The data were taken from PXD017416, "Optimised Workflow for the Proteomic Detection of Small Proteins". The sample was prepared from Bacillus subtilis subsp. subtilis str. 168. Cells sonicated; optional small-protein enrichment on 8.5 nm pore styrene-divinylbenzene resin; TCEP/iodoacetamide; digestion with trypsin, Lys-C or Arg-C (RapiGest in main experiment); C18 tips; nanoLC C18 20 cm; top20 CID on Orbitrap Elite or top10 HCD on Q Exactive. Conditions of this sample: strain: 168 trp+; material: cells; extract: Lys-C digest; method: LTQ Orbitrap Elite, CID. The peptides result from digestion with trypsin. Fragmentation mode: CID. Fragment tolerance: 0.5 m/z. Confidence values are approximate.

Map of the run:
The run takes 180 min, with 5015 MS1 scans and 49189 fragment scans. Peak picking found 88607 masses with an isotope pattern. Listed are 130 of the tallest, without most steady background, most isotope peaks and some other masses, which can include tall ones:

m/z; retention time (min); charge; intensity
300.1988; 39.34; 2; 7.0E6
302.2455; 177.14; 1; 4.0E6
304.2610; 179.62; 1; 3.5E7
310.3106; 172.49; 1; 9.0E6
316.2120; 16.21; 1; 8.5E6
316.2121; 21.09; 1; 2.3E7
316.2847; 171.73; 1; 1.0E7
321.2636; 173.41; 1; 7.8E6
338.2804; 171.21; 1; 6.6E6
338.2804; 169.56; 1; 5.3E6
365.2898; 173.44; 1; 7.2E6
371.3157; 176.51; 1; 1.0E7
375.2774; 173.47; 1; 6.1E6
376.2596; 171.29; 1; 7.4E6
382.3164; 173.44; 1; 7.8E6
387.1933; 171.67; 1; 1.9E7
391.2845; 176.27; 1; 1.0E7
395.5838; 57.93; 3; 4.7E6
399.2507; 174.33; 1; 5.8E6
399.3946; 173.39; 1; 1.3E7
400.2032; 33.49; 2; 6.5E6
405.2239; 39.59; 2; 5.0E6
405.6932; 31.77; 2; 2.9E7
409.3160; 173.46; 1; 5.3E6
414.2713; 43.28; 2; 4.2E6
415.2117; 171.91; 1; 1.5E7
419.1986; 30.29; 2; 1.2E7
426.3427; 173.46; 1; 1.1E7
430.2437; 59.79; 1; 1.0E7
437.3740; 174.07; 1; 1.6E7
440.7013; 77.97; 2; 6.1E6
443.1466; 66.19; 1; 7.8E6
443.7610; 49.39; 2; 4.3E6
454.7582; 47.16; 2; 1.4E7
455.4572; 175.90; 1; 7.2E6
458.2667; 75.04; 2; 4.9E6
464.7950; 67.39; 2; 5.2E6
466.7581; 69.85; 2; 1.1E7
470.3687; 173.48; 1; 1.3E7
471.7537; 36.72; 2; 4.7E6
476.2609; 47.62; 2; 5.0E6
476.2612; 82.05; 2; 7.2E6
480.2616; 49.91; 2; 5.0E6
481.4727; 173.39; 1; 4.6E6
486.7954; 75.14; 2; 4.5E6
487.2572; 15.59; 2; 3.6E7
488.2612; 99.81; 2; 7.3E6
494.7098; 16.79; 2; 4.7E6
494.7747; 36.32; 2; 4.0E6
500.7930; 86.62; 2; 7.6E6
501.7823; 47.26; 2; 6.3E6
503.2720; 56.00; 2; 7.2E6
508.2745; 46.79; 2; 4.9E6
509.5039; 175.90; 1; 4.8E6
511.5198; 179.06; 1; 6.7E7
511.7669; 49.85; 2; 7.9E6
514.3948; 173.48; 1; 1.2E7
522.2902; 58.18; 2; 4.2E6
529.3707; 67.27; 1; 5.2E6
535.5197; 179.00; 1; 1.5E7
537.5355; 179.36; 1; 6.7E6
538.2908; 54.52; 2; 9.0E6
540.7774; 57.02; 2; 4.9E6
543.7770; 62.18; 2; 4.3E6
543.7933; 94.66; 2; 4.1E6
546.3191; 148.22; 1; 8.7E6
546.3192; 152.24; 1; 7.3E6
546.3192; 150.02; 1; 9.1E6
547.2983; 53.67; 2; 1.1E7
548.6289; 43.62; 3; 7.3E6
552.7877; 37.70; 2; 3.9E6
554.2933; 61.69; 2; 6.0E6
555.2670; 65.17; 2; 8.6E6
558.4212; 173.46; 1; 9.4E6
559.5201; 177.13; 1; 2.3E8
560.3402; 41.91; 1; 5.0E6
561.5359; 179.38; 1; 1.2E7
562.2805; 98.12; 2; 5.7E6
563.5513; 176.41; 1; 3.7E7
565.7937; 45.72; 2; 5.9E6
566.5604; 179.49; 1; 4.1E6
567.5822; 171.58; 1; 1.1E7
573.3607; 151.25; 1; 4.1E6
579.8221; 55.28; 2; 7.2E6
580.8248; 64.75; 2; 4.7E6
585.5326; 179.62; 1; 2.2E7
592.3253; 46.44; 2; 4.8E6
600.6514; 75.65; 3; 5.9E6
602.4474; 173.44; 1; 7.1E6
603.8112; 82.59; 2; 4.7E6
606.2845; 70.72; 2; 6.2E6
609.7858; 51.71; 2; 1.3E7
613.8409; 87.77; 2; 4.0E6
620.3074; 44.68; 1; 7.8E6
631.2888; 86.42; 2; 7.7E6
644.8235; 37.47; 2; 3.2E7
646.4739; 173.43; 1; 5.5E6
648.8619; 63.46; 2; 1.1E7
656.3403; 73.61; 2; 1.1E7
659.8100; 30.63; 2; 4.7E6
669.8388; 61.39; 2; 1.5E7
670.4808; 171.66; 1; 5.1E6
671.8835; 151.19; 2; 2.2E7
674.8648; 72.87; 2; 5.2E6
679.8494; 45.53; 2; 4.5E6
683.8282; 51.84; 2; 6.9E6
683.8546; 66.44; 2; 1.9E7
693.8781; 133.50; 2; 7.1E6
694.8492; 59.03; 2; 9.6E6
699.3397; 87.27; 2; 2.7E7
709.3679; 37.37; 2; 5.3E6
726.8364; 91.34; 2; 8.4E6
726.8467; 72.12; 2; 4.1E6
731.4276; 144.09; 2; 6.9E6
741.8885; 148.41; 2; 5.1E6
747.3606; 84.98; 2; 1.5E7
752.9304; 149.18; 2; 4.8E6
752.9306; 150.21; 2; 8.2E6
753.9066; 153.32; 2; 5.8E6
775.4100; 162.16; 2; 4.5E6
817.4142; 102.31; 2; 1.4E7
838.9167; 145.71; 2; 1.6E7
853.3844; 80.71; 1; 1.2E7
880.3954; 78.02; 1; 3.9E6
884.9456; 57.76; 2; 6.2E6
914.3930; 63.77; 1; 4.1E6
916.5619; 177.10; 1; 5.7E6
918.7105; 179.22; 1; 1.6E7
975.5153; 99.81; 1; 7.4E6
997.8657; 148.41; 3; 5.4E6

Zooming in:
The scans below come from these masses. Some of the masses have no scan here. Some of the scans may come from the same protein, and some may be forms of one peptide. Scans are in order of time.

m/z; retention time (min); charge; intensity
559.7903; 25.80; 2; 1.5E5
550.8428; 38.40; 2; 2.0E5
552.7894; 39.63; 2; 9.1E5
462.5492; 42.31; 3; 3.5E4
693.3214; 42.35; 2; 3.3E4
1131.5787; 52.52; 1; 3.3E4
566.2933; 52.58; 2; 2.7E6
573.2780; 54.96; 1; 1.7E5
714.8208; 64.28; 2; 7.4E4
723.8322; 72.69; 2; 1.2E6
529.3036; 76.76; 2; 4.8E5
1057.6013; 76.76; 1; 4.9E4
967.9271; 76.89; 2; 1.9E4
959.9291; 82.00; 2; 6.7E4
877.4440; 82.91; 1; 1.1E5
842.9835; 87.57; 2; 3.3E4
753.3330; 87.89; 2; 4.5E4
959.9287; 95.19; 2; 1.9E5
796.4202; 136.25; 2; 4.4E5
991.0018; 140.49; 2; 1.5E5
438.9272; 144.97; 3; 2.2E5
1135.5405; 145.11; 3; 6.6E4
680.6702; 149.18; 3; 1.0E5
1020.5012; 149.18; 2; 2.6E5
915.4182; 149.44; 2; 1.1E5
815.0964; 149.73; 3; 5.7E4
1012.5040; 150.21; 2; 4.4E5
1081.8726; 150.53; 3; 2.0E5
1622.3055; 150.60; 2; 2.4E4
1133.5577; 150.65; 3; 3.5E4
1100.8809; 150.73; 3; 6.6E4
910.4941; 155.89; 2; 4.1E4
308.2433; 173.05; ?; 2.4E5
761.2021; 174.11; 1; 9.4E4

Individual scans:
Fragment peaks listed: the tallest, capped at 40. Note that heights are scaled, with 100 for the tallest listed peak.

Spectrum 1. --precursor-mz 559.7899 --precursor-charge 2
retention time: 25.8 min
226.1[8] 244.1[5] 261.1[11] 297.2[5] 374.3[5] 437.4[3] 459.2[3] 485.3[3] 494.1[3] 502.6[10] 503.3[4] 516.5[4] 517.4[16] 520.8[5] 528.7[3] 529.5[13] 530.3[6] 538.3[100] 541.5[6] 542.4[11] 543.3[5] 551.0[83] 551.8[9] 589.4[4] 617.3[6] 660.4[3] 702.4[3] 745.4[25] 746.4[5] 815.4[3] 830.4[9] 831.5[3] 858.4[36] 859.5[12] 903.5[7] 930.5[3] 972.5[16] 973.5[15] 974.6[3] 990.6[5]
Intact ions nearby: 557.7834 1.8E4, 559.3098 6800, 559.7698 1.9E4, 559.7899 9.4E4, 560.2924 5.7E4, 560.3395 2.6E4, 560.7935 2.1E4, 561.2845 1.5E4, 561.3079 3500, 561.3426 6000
Rank 1: [+43.0058]-AMGRASQINK
P(correct): 0.85
Source protein: Large ribosomal subunit protein uL22 (rplV, P42060)
Interpreted peaks:
y2	261.1
y3	374.3
y5	589.4
y6	660.4
y8^2	437.4
b4	459.2
b5	530.3
b6	617.3
b7	745.4
b8	858.4
b9	972.5
y2-17	244.1
y4-17	485.3
a8	830.4
parent-18^2	551.0
b7 iso1	746.4
b8 iso1	859.5

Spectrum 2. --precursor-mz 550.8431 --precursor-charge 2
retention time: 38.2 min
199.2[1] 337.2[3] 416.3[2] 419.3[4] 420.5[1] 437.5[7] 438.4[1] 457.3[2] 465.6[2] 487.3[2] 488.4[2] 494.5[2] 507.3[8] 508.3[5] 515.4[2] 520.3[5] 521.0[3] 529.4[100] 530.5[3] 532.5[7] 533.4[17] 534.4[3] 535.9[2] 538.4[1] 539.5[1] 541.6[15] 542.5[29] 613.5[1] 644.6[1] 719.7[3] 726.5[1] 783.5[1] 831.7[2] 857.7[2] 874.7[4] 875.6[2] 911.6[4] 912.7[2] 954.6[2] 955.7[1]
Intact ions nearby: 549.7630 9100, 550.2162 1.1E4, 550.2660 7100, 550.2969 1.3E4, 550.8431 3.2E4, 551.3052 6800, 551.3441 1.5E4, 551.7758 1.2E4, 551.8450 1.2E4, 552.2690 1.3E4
Rank 1: LLTERLGK[+43.0058]K
P(correct): 0.60
Runners-up: LLTERLGKK[+43.0058] (0.15)
The doubt is over which residue is modified.
Source protein: Enolase (eno, P37869), if the peptide is right
Interpreted peaks for the leading candidate:
y7	874.7
y8^2	494.5
b8	954.6
parent-18^2	541.6
y7 iso1	875.6
b8 iso1	955.7

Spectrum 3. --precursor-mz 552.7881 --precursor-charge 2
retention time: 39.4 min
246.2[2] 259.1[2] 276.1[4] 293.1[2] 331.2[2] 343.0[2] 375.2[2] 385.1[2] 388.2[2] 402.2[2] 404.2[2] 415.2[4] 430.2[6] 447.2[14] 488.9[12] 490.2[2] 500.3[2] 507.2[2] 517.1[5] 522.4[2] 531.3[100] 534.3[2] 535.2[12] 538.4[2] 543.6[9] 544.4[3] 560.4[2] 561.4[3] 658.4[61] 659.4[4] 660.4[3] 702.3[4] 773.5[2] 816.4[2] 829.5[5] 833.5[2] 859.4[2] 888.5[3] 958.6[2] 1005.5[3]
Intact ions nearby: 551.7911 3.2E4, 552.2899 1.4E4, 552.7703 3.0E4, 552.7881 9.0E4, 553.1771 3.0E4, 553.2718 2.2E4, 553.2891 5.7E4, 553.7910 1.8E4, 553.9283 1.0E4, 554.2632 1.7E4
Rank 1: none found

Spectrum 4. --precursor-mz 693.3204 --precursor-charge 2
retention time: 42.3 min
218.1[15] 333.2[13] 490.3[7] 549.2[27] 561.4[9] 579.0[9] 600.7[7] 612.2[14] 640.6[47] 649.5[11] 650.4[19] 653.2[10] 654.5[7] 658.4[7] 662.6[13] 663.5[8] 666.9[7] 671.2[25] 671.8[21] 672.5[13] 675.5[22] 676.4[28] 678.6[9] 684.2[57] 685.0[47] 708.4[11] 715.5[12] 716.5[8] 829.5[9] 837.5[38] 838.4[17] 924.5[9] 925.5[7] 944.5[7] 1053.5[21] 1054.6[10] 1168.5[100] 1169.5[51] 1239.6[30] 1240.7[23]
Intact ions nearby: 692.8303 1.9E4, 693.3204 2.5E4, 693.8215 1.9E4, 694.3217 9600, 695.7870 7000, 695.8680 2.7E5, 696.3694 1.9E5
Rank 1: RFGEAFESEDAK
P(correct): 0.99
Source protein: Probable enoyl-CoA hydratase (fadB, P94549)
Interpreted peaks:
y2	218.1
y5	549.2
b4	490.3
b5	561.4
b6	708.4
b7	837.5
b8	924.5
b9	1053.5
b10	1168.5
b11	1239.6
y3 or a3	333.2
parent-18^2	684.2
b7 iso1	838.4
b9 iso1	1054.6
b10 iso1	1169.5
b11 iso1	1240.7

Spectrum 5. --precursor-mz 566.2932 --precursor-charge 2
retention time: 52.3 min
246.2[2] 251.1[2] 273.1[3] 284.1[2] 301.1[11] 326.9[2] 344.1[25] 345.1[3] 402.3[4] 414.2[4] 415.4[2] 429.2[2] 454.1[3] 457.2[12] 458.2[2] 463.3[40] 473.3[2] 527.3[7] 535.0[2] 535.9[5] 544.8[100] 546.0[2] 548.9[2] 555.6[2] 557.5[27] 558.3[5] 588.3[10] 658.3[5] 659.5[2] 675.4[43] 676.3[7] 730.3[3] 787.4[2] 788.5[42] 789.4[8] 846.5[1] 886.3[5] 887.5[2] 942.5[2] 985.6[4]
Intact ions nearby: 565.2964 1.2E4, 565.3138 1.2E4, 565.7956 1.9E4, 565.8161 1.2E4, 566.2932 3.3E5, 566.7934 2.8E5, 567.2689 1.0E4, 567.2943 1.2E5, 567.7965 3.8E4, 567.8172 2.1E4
Rank 1: [+43.0058]-YHLSGEGVVK
P(correct): 0.85
Source protein: Enolase (eno, P37869)
Interpreted peaks:
y2	246.2
y4	402.3
y6	588.3
y7	675.4
y8	788.5
y9^2	463.3
b2	344.1
b3	457.2
b5^2	301.1
b6	730.3
b7	787.4
b8	886.3
b9	985.6
y7-17	658.3
a3	429.2
parent-18^2	557.5
b3 iso1	458.2
y7-17 iso1	659.5
y7 iso1	676.3
y8 iso1	789.4
b8 iso1	887.5

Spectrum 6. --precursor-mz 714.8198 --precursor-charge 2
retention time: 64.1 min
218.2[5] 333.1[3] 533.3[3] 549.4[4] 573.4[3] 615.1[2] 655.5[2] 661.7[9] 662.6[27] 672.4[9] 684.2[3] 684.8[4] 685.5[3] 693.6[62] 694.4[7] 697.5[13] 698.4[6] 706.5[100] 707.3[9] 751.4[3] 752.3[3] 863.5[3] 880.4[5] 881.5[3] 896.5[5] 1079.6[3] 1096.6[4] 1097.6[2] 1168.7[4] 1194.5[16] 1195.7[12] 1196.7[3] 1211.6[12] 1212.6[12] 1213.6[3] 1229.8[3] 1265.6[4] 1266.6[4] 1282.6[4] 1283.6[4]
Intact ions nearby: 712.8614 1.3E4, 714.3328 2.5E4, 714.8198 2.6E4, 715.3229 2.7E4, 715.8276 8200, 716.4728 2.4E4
Compared with scan 4, this peptide measures about 43.00 Da heavier. The peaks in common include that scan's y2 and y5. Moved by the same mass: that scan's b4 to 533.3, b6 to 751.4, b7 to 880.4, b9 to 1096.6, b10 to 1211.6.
Rank 1: [+43.0058]-RFGEAFESEDAK
P(correct): 0.85
Source protein: Probable enoyl-CoA hydratase (fadB, P94549)
Interpreted peaks:
y2	218.2
y3	333.1
y5	549.4
y8	896.5
y11	1229.8
b4	533.3
b6	751.4
b7	880.4
b9	1096.6
b10	1211.6
b11	1282.6
b7-17	863.5
b9-17	1079.6
b10-17	1194.5
b11-17	1265.6
b7 iso1	881.5
b9 iso1	1097.6
b10-17 iso1	1195.7
b11-17 iso1	1266.6
b11 iso1	1283.6

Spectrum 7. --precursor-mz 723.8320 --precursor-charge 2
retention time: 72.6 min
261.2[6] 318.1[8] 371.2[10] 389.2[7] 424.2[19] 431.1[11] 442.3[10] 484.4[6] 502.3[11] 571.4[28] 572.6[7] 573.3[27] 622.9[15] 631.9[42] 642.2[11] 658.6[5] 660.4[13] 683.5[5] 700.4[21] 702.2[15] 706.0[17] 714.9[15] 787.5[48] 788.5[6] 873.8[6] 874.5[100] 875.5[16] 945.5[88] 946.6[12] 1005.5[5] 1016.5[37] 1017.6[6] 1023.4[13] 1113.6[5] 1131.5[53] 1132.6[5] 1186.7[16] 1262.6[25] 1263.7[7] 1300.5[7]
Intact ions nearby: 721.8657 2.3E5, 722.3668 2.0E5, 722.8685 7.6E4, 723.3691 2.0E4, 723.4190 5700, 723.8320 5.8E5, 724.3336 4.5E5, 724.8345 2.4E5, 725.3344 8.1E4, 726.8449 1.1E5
Rank 1: LAMDAASSEFYNK
P(correct): 0.99
Source protein: Enolase (eno, P37869)
Interpreted peaks:
y2	261.2
y3	424.2
y4	571.4
y5	700.4
y6	787.5
y7	874.5
y8	945.5
y9	1016.5
y10	1131.5
y11	1262.6
y11^2	631.9
b4	431.1
b5	502.3
b6	573.3
b7	660.4
b10	1023.4
b11	1186.7
b12	1300.5
y10-18	1113.6
y11-18^2	622.9
b5-18	484.4
b10-18	1005.5
parent-18^2	714.9
y6 iso1	788.5
y7 iso1	875.5
y8 iso1	946.6
y9 iso1	1017.6
y10 iso1	1132.6
y11 iso1	1263.7

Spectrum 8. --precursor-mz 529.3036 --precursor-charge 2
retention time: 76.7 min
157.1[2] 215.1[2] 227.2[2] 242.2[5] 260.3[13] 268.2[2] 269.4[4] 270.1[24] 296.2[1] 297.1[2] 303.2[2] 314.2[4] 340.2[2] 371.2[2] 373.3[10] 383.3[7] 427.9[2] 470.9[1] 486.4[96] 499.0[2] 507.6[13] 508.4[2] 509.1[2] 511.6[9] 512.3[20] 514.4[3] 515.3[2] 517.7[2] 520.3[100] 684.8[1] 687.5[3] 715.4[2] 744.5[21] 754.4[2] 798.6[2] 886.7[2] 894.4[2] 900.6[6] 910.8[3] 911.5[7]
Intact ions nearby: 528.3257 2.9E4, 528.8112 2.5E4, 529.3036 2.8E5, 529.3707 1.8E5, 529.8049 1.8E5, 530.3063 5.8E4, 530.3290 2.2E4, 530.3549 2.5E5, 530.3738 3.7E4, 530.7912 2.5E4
Rank 1: [+43.0058]-NGVGNSILIK
P(correct): 0.85
Source protein: Enolase (eno, P37869)
Interpreted peaks:
y2	260.3
y3	373.3
y4	486.4
y6	687.5
y7	744.5
y9	900.6
b3	314.2
b9	911.5
y2-18	242.2
b3-17	297.1
parent-18^2	520.3

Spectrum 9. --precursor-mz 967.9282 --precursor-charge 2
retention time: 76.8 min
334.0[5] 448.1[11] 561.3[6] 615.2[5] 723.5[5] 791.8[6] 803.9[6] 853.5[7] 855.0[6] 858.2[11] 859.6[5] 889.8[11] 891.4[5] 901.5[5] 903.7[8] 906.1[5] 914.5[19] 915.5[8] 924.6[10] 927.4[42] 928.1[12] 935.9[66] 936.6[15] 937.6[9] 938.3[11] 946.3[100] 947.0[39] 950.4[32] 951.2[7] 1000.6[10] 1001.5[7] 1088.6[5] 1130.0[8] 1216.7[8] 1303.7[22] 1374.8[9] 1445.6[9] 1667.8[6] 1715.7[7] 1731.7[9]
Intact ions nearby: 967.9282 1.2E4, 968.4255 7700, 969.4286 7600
Rank 1: [+43.0058]-LAM[+15.9949]DAASSEFYNKEDGK
P(correct): 0.85
Source protein: Enolase (eno, P37869)
Interpreted peaks:
y4	448.1
y7	853.5
y8	1000.6
y10	1216.7
y11	1303.7
y12	1374.8
y13	1445.6
y13^2	723.5
y16^2	889.8
b5	561.3
b15	1731.7
b6-17	615.2
y8 iso1	1001.5

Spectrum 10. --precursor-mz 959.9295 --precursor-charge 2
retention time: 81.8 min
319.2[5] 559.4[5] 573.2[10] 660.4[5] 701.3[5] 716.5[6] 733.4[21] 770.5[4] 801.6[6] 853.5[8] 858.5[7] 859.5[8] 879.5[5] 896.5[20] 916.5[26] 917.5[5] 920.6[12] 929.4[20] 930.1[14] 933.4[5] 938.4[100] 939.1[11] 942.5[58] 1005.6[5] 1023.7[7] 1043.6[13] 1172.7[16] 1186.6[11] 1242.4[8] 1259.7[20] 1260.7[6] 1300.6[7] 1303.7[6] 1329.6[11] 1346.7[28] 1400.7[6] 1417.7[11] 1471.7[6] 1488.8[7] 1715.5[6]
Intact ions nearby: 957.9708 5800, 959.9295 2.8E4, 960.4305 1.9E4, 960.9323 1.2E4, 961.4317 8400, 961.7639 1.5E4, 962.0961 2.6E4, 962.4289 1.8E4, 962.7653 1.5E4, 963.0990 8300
Compared with scan 7, this peptide measures about 472.19 Da heavier. Recurring here: that scan's b6, b7, b10, b11 and b12. Moved by the same mass: scan 7's y2 to 733.4 (y6 here), y3 to 896.5 (y7 here), y4 to 1043.6 (y8 here), y5 to 1172.7 (y9 here), y6 to 1259.7 (y10 here).
Rank 1: LAMDAASSEFYNK[+43.0058]EDGK
P(correct): 0.90
Source protein: Enolase (eno, P37869)
Interpreted peaks:
y3	319.2
y6	733.4
y7	896.5
y8	1043.6
y9	1172.7
y10	1259.7
y11	1346.7
y12	1417.7
y13	1488.8
b6	573.2
b7	660.4
b10	1023.7
b11	1186.6
b12	1300.6
y6-17	716.5
y7-17	879.5
y11-17	1329.6
y12-17	1400.7
b10-18	1005.6
y10 iso1	1260.7

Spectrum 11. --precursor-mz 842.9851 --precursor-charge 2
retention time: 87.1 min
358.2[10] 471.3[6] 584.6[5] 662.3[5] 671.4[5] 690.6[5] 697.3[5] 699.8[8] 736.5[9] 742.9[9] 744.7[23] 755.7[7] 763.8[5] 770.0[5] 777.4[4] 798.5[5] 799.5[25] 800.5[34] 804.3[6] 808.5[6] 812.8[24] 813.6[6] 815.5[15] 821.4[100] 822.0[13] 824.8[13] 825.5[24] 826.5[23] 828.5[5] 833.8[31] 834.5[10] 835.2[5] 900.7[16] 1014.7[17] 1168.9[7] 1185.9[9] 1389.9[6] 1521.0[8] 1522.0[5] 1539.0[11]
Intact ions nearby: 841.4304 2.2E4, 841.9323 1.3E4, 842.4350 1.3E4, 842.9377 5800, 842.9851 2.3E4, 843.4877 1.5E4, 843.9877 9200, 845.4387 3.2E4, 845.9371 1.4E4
Rank 1: LSEGIK[+43.0058]NGVGNSILIK
P(correct): 0.40
Source protein: Enolase (eno, P37869), if the peptide is right
Interpreted peaks:
y7	744.7
y9	900.7
y10	1014.7
y11	1185.9
b6	671.4
b15	1539.0
y11-17	1168.9
y11-18^2	584.6
b8-17	825.5
b15-18	1521.0
parent-18^2	833.8

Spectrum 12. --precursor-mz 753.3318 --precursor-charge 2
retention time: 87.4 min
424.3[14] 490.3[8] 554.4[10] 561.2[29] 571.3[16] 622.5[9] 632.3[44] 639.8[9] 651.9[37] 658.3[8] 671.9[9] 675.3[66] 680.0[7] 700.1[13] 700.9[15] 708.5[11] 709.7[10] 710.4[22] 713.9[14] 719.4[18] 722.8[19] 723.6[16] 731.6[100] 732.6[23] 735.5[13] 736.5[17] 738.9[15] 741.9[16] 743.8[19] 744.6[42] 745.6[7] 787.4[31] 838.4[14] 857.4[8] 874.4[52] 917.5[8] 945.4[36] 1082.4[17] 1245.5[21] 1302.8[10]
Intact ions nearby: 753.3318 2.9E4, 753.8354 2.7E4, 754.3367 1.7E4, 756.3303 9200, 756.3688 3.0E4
Relative to scan 9, the neutral mass is about 429.19 Da lighter. The peaks in common include scan 9's b5. Shifted by that mass: scan 9's y7 to 424.3 (y3 here), y8 to 571.3 (y4 here), y10 to 787.4 (y6 here), y11 to 874.4 (y7 here), y12 to 945.4 (y8 here).
Rank 1: [+43.0058]-LAM[+15.9949]DAASSEFYNK
P(correct): 0.90
Source protein: Enolase (eno, P37869)
Interpreted peaks:
y3	424.3
y4	571.3
y6	787.4
y7	874.4
y8	945.4
y11^2	639.8
y12^2	675.3
b4	490.3
b5	561.2
b6	632.3
b7	719.4
b10	1082.4
b11	1245.5
y4-17	554.4
y7-17	857.4
b9-18	917.5
parent-18^2	744.6

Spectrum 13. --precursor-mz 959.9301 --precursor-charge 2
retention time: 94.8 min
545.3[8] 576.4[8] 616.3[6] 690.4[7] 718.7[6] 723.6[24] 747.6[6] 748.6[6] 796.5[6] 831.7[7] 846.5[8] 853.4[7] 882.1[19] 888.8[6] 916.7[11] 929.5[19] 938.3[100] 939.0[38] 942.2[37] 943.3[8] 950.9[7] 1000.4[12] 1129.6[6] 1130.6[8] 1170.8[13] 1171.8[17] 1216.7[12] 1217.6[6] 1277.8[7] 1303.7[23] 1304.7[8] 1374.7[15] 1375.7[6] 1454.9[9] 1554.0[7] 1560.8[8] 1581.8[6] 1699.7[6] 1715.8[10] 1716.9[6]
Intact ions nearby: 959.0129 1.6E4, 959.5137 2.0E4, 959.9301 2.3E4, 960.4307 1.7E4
Against scan 9, the neutral mass is about 16.00 Da lighter. Recurring here: that scan's y7, y8, y10, y11, y12 and y13^2. Shifted by that mass, divided by the ion's charge: that scan's b5 to 545.3, b15 to 1715.8, y16^2 to 882.1.
Rank 1: [+43.0058]-LAMDAASSEFYNKEDGK
P(correct): 0.85
Source protein: Enolase (eno, P37869)
Interpreted peaks:
y5	576.4
y6	690.4
y7	853.4
y8	1000.4
y9	1129.6
y10	1216.7
y11	1303.7
y12	1374.7
y13^2	723.6
y14	1560.8
y15^2	846.5
y16^2	882.1
b5	545.3
b6	616.3
b15	1715.8
y10 iso1	1217.6
y11 iso1	1304.7
y12 iso1	1375.7
b15 iso1	1716.9

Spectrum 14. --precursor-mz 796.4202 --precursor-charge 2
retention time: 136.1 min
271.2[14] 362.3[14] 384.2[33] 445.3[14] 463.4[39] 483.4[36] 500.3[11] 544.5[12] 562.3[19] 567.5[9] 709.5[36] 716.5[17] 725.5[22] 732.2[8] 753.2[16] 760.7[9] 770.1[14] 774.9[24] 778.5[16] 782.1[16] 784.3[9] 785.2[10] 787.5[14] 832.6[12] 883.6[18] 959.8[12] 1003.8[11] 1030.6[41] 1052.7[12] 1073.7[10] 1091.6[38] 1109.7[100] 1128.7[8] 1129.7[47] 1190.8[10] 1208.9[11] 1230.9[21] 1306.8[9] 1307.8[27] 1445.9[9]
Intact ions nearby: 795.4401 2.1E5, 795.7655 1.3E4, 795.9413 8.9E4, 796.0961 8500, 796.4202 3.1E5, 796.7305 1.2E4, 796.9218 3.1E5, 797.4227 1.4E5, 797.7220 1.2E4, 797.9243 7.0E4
Rank 1: [+43.0058]-VQLVGDDLFVTNTK
P(correct): 0.90
Source protein: Enolase (eno, P37869)
Interpreted peaks:
y3	362.3
y4	463.4
y5	562.3
y6	709.5
y9	1052.7
y10	1109.7
y11	1208.9
y13^2	725.5
b2	271.2
b3	384.2
b4	483.4
b8	883.6
b9	1030.6
b10	1129.7
b11	1230.9
b13	1445.9
y4-18	445.3
y5-18	544.5
y13-18^2	716.5
parent-18^2	787.5

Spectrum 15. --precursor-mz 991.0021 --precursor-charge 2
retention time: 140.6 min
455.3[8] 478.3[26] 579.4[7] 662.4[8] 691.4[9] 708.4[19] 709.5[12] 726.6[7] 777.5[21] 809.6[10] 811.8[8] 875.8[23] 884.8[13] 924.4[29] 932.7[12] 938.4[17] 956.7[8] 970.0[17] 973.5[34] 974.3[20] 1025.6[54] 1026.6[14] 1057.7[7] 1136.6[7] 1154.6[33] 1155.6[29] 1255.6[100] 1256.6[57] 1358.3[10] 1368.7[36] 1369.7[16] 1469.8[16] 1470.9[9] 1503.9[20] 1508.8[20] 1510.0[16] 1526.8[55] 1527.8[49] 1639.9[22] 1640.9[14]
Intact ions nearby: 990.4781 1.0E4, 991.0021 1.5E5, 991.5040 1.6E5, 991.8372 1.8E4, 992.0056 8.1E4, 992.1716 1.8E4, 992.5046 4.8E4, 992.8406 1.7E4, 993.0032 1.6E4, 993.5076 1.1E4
Rank 1: VNQIGTLTETFDAIEMAK
P(correct): 0.99
Source protein: Enolase (eno, P37869)
Interpreted peaks:
y4	478.3
y6	662.4
y7	777.5
y8	924.4
y9	1025.6
y10	1154.6
y11	1255.6
y12	1368.7
y13	1469.8
y14	1526.8
y15	1639.9
y16^2	884.8
b4	455.3
b9	956.7
b10	1057.7
b14	1503.9
y10-18	1136.6
y14-18	1508.8
y16-18^2	875.8
y17-18^2	932.7
b7-18	708.4
b8-18	809.6
y9 iso1	1026.6
y10 iso1	1155.6
y11 iso1	1256.6
y12 iso1	1369.7
y13 iso1	1470.9
y14-18 iso1	1510.0
y14 iso1	1527.8
y15 iso1	1640.9

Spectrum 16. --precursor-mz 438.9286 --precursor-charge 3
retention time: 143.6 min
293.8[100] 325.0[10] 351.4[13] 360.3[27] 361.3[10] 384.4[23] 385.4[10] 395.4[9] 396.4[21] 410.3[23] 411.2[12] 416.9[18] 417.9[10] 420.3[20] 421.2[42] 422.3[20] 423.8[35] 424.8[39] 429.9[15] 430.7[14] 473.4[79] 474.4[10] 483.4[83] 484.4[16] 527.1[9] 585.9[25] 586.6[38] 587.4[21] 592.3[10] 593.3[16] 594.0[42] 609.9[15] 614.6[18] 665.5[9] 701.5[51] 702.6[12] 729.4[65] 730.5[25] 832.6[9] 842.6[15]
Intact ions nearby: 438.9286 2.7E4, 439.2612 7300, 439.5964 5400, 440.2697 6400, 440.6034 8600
Rank 1: [+43.0058]-ARLVMDLIRGK
P(correct): 0.80
Source protein: Large ribosomal subunit protein uL22 (rplV, P42060), if the peptide is right
Interpreted peaks:
y3	360.3
y4	473.4
y5	586.6
y5^2	293.8
y6	701.5
y6^2	351.4
y7	832.6
y7^2	416.9
b4	483.4
b6	729.4
b7	842.6
y4 iso1	474.4
b4 iso1	484.4
y6 iso1	702.6
b6 iso1	730.5

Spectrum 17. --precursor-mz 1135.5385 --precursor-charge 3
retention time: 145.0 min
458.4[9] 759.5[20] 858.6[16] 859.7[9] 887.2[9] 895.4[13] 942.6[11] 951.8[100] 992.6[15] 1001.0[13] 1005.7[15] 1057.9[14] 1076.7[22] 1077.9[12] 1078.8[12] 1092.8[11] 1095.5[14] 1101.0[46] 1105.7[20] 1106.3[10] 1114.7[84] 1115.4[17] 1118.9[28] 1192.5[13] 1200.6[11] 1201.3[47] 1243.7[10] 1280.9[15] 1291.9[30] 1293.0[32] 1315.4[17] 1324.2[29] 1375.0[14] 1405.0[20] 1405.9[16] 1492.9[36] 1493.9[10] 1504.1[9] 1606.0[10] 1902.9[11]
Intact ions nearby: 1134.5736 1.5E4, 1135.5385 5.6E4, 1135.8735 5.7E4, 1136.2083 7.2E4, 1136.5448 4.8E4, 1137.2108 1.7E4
Rank 1: [+43.0058]-SAIANAEHNYEMDANNLVISQAFVDEGPTLK
P(correct): 0.25
Source protein: Large ribosomal subunit protein uL22 (rplV, P42060), if the peptide is right
Interpreted peaks:
y4	458.4
y7	759.5
y8	858.6
y9	1005.7
y10	1076.7
y12	1291.9
y13	1405.0
y14	1504.1
b10	1114.7
b11	1243.7
b12	1375.0
b18^2	1001.0
b19^2	1057.9
b20^2	1101.0
b22^2	1200.6
b17-18^2	942.6
b17^2 or b9	951.8
y8 iso1	859.7
y13 iso1	1405.9

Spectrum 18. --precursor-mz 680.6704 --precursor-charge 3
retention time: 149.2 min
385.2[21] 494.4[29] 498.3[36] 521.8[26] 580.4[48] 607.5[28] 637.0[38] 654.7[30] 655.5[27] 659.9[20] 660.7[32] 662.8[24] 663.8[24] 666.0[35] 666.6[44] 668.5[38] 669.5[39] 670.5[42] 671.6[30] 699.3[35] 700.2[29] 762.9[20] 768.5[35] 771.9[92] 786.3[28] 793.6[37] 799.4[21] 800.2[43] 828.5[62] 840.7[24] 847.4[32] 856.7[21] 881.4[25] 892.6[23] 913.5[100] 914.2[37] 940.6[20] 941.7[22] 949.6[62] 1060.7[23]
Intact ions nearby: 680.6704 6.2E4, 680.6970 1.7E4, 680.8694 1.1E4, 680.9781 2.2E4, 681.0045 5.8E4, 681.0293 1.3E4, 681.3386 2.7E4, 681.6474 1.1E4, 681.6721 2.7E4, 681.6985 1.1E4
Rank 1: [+43.0058]-VNQIGTLTETFDAIEM[+15.9949]AK
P(correct): 0.40
Source protein: Enolase (eno, P37869), if the peptide is right
Interpreted peaks:
y4	494.4
y5	607.5
y7	793.6
y8	940.6
y14^2	771.9
y15^2	828.5
y16^2	892.6
y17^2	949.6
b3	385.2
b4	498.3

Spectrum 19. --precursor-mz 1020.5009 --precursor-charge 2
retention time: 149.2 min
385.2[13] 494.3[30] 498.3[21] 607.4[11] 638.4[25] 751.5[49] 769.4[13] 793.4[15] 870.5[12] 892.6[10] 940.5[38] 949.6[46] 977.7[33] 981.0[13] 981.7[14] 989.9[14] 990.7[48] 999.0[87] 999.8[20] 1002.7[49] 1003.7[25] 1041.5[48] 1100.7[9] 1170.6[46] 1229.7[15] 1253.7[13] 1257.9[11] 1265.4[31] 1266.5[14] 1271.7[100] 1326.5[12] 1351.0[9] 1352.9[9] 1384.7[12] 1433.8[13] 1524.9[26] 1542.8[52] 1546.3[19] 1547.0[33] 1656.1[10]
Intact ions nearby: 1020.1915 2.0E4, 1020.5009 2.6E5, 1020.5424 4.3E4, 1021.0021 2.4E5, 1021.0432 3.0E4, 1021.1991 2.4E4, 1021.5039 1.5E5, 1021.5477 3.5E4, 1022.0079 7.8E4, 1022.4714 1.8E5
Rank 1: [+43.0058]-VNQIGTLTETFDAIEM[+15.9949]AK
P(correct): 0.85
Source protein: Enolase (eno, P37869)
Interpreted peaks:
y4	494.3
y5	607.4
y7	793.4
y8	940.5
y9	1041.5
y10	1170.6
y11	1271.7
y12	1384.7
y14	1542.8
y16^2	892.6
y17^2	949.6
b3	385.2
b4	498.3
b7	769.4
b8	870.5
b10	1100.7
b13	1433.8
b14	1547.0
y14-18	1524.9
b6-18	638.4
b7-18	751.5
b11-18	1229.7

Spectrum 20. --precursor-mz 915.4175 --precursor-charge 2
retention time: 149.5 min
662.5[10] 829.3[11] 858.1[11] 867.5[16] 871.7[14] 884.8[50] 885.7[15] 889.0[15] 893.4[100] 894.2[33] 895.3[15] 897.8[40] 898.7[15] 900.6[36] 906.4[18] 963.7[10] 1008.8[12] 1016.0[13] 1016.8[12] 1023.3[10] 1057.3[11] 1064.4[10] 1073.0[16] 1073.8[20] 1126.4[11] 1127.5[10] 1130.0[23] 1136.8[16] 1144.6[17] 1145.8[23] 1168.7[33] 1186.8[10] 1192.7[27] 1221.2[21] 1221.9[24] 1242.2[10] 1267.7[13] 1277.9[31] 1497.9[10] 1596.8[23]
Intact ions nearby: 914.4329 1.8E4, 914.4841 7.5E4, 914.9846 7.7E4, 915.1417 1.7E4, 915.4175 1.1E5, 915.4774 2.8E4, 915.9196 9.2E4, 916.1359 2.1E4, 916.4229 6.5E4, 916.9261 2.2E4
Rank 1: [+43.0058]-TSAEMVDWYEELVSK
P(correct): 0.35
Source protein: Enolase (eno, P37869), if the peptide is right
Interpreted peaks:
y7	867.5
y9	1168.7
y10	1267.7
b6	662.5
b8	963.7
b9	1126.4
b12	1497.9
b13	1596.8
parent-18^2	906.4

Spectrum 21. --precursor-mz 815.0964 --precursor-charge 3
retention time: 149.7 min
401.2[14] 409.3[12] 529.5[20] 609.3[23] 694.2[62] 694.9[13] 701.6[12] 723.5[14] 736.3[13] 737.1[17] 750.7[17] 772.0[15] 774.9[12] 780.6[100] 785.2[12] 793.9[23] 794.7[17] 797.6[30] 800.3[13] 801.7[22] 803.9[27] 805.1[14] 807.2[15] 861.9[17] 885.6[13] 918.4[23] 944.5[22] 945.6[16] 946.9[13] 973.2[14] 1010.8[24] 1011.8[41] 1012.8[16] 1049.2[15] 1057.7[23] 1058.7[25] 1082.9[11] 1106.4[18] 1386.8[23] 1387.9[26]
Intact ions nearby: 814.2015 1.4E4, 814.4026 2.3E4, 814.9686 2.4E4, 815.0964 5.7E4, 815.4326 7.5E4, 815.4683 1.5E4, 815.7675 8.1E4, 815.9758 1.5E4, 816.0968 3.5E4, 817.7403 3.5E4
Rank 1: ARAAADFLQIPLYQYLGGFNSK
P(correct): 0.75
Source protein: Enolase (eno, P37869), if the peptide is right
Interpreted peaks:
y6	609.3
y8	885.6
y12	1386.8
y12^2	694.2
y13^2	750.7
b10	1057.7
b10^2	529.5
b16^2	918.4
b17^2	946.9
b15^2 or y15-18^2	861.9
b9 or y16^2	944.5

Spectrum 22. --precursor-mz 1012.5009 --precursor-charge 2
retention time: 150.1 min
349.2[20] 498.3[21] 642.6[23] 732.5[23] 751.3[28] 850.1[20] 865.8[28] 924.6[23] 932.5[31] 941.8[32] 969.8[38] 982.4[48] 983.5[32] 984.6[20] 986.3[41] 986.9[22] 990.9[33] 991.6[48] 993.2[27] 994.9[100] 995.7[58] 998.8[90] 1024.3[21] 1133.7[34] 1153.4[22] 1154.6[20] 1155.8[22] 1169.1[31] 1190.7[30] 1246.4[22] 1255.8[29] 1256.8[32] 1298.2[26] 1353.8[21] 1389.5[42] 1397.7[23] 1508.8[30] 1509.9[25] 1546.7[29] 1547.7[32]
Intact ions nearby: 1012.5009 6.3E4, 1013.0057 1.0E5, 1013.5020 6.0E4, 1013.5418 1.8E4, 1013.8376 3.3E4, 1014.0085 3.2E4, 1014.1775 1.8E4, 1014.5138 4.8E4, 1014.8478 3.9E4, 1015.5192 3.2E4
Rank 1: [+43.0058]-VNQIGTLTETFDAIEMAK
P(correct): 0.40
Source protein: Enolase (eno, P37869), if the peptide is right
Interpreted peaks:
y3	349.2
y8	924.6
y11	1255.8
y17^2	941.8
b4	498.3
b14	1546.7
y14-18	1508.8
b7-18	751.3
y14-18 iso1	1509.9
b14 iso1	1547.7

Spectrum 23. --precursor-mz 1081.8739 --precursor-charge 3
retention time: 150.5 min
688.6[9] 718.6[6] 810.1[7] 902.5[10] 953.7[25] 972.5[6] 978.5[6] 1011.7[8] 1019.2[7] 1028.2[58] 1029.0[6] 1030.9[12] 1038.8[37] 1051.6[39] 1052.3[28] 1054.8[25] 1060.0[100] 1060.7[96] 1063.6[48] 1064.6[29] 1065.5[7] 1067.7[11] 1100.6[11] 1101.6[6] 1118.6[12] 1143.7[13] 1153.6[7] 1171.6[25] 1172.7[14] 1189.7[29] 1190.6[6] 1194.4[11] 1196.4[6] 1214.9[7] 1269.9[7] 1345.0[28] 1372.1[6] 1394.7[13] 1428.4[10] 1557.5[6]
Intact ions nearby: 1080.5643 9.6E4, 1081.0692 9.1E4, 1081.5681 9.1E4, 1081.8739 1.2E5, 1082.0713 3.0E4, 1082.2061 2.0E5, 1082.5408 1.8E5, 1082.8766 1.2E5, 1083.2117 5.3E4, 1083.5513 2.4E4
Rank 1: GLNTAVGDEGGFAPNLGSNEEALQTIVEAIEK
P(correct): 0.90
Source protein: Enolase (eno, P37869)
Interpreted peaks:
y6	688.6
y8	902.5
y9	1030.9
y10	1143.7
y11	1214.9
y19^2	1028.2
y20^2	1063.6
y23^2	1194.4
y26^2	1345.0
y27^2	1394.7
b12	1118.6
b13	1189.7
b29^2	1428.4
y19-18^2	1019.2
y20-18^2	1054.8
b11-18	953.7
b12-18	1100.6
b26-18^2	1269.9
b24^2 or b13-18	1171.6
b13 iso1	1190.6

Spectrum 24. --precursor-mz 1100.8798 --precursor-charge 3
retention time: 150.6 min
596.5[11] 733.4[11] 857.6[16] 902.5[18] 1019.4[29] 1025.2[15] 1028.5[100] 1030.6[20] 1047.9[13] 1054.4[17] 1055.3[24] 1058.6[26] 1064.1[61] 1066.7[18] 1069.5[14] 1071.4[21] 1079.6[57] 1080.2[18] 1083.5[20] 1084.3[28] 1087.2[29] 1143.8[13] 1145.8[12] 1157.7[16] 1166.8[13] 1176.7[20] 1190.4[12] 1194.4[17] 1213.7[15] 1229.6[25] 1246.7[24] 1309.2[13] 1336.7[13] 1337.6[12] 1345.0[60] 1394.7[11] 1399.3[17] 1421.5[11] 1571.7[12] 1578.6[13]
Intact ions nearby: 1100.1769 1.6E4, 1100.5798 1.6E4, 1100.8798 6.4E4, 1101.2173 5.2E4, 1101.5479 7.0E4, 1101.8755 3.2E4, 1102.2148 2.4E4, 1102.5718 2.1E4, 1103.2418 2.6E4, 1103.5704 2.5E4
Rank 1: [+57.0215]-GLNTAVGDEGGFAPNLGSNEEALQTIVEAIEK
P(correct): 0.30
Source protein: Enolase (eno, P37869), if the peptide is right
Interpreted peaks:
y8	902.5
y9	1030.6
y10	1143.8
y23^2	1194.4
y26^2	1345.0
y27^2	1394.7
b11	1028.5
b13	1246.7
b22^2	1079.6
b13-17	1229.6

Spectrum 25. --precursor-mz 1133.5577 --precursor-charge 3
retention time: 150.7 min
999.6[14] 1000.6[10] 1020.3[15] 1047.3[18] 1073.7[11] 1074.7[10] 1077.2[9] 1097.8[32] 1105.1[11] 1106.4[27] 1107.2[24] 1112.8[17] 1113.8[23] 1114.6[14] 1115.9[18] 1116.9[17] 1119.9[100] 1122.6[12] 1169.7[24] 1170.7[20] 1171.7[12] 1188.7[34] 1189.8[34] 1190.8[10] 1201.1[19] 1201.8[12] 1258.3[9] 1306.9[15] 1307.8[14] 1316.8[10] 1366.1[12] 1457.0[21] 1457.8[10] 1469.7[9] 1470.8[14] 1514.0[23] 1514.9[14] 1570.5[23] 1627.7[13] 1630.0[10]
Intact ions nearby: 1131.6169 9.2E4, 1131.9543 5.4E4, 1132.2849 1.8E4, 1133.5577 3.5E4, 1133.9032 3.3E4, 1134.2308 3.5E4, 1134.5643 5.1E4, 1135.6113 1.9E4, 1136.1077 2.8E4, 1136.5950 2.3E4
Rank 1: [+43.0058]-YNQLLRIEDQLAETAQYHGINSFYNLNK
P(correct): 0.30
Source protein: Enolase (eno, P37869), if the peptide is right
Interpreted peaks:
y8	999.6
y10	1169.7
y12	1469.7
y19^2	1106.4
b8	1073.7
b9	1188.7
b10	1316.8
b13	1630.0
b18^2	1115.9
b17^2 or b26^3	1047.3
y8 iso1	1000.6

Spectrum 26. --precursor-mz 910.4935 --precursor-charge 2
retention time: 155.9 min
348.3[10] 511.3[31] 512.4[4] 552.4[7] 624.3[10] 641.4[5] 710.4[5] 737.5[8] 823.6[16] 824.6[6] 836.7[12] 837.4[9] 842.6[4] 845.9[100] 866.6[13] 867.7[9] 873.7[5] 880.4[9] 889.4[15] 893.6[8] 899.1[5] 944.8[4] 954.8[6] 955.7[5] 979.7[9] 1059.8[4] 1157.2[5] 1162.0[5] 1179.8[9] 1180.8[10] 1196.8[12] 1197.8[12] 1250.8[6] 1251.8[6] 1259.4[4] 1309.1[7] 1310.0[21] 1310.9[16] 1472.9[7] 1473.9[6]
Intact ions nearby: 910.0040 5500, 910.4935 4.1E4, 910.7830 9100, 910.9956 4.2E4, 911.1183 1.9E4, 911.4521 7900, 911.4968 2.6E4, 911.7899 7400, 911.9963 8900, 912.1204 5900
Rank 1: [+43.0058]-SPQTLASLLELLYSNK
P(correct): 0.85
Source protein: Probable enoyl-CoA hydratase (fadB, P94549)
Interpreted peaks:
y3	348.3
y4	511.3
y6	737.5
y7	866.6
y8	979.7
y10	1179.8
y11	1250.8
y15^2	845.9
b6	641.4
b9	954.8
b11	1196.8
b12	1310.0
b13	1472.9
y15-18^2	836.7
b5-18	552.4
b7-18	710.4
b8-18	823.6
y5 or b6-17	624.3
y4 iso1	512.4
y11 iso1	1251.8
b12 iso1	1310.9
b13 iso1	1473.9

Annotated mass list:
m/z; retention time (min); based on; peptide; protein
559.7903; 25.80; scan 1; [+43.0058]-AMGRASQINK; rplV
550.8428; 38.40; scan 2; LLTERLGK[+43.0058]K (uncertain); eno, if the peptide is right
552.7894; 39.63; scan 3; unknown; -
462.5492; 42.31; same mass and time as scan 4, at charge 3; RFGEAFESEDAK; fadB
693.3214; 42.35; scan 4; RFGEAFESEDAK; fadB
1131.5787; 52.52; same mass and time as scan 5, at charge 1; [+43.0058]-YHLSGEGVVK; eno
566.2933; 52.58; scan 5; [+43.0058]-YHLSGEGVVK; eno
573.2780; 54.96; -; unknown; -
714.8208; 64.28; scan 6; [+43.0058]-RFGEAFESEDAK; fadB
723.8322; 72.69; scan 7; LAMDAASSEFYNK; eno
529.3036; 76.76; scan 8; [+43.0058]-NGVGNSILIK; eno
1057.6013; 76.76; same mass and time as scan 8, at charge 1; [+43.0058]-NGVGNSILIK; eno
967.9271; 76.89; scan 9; [+43.0058]-LAM[+15.9949]DAASSEFYNKEDGK; eno
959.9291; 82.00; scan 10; LAMDAASSEFYNK[+43.0058]EDGK; eno
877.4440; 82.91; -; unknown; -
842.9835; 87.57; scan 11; LSEGIK[+43.0058]NGVGNSILIK (only a guess); eno, if the peptide is right
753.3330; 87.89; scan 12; [+43.0058]-LAM[+15.9949]DAASSEFYNK; eno
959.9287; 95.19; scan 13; [+43.0058]-LAMDAASSEFYNKEDGK; eno
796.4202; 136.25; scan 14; [+43.0058]-VQLVGDDLFVTNTK; eno
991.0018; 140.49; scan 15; VNQIGTLTETFDAIEMAK; eno
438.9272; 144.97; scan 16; [+43.0058]-ARLVMDLIRGK (uncertain); rplV, if the peptide is right
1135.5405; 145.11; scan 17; [+43.0058]-SAIANAEHNYEMDANNLVISQAFVDEGPTLK (only a guess); rplV, if the peptide is right
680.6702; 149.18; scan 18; [+43.0058]-VNQIGTLTETFDAIEM[+15.9949]AK (only a guess); eno, if the peptide is right
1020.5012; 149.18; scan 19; [+43.0058]-VNQIGTLTETFDAIEM[+15.9949]AK; eno
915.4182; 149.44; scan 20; [+43.0058]-TSAEMVDWYEELVSK (only a guess); eno, if the peptide is right
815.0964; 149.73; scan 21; ARAAADFLQIPLYQYLGGFNSK (uncertain); eno, if the peptide is right
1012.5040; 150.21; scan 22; [+43.0058]-VNQIGTLTETFDAIEMAK (only a guess); eno, if the peptide is right
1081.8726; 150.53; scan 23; GLNTAVGDEGGFAPNLGSNEEALQTIVEAIEK; eno
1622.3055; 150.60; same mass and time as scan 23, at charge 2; GLNTAVGDEGGFAPNLGSNEEALQTIVEAIEK; eno
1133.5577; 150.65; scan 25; [+43.0058]-YNQLLRIEDQLAETAQYHGINSFYNLNK (only a guess); eno, if the peptide is right
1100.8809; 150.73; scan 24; [+57.0215]-GLNTAVGDEGGFAPNLGSNEEALQTIVEAIEK (only a guess); eno, if the peptide is right
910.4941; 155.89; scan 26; [+43.0058]-SPQTLASLLELLYSNK; fadB
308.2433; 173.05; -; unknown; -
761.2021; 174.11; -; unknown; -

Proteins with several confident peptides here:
- Scans 4, 6 and 26: 2 peptides of Probable enoyl-CoA hydratase (fadB, P94549). These scans cover residues 201-216 and 230-241 of its 258 residues.
- Scans 5, 7, 8, 9, 10, 12, 13, 14, 15, 19 and 23: 7 peptides of Enolase (eno, P37869). These scans cover residues 197-228, 239-265, 309-322 and 330-357 of its 430 residues. Scans 2, 11, 18, 20, 21, 22, 24 and 25 may belong here too.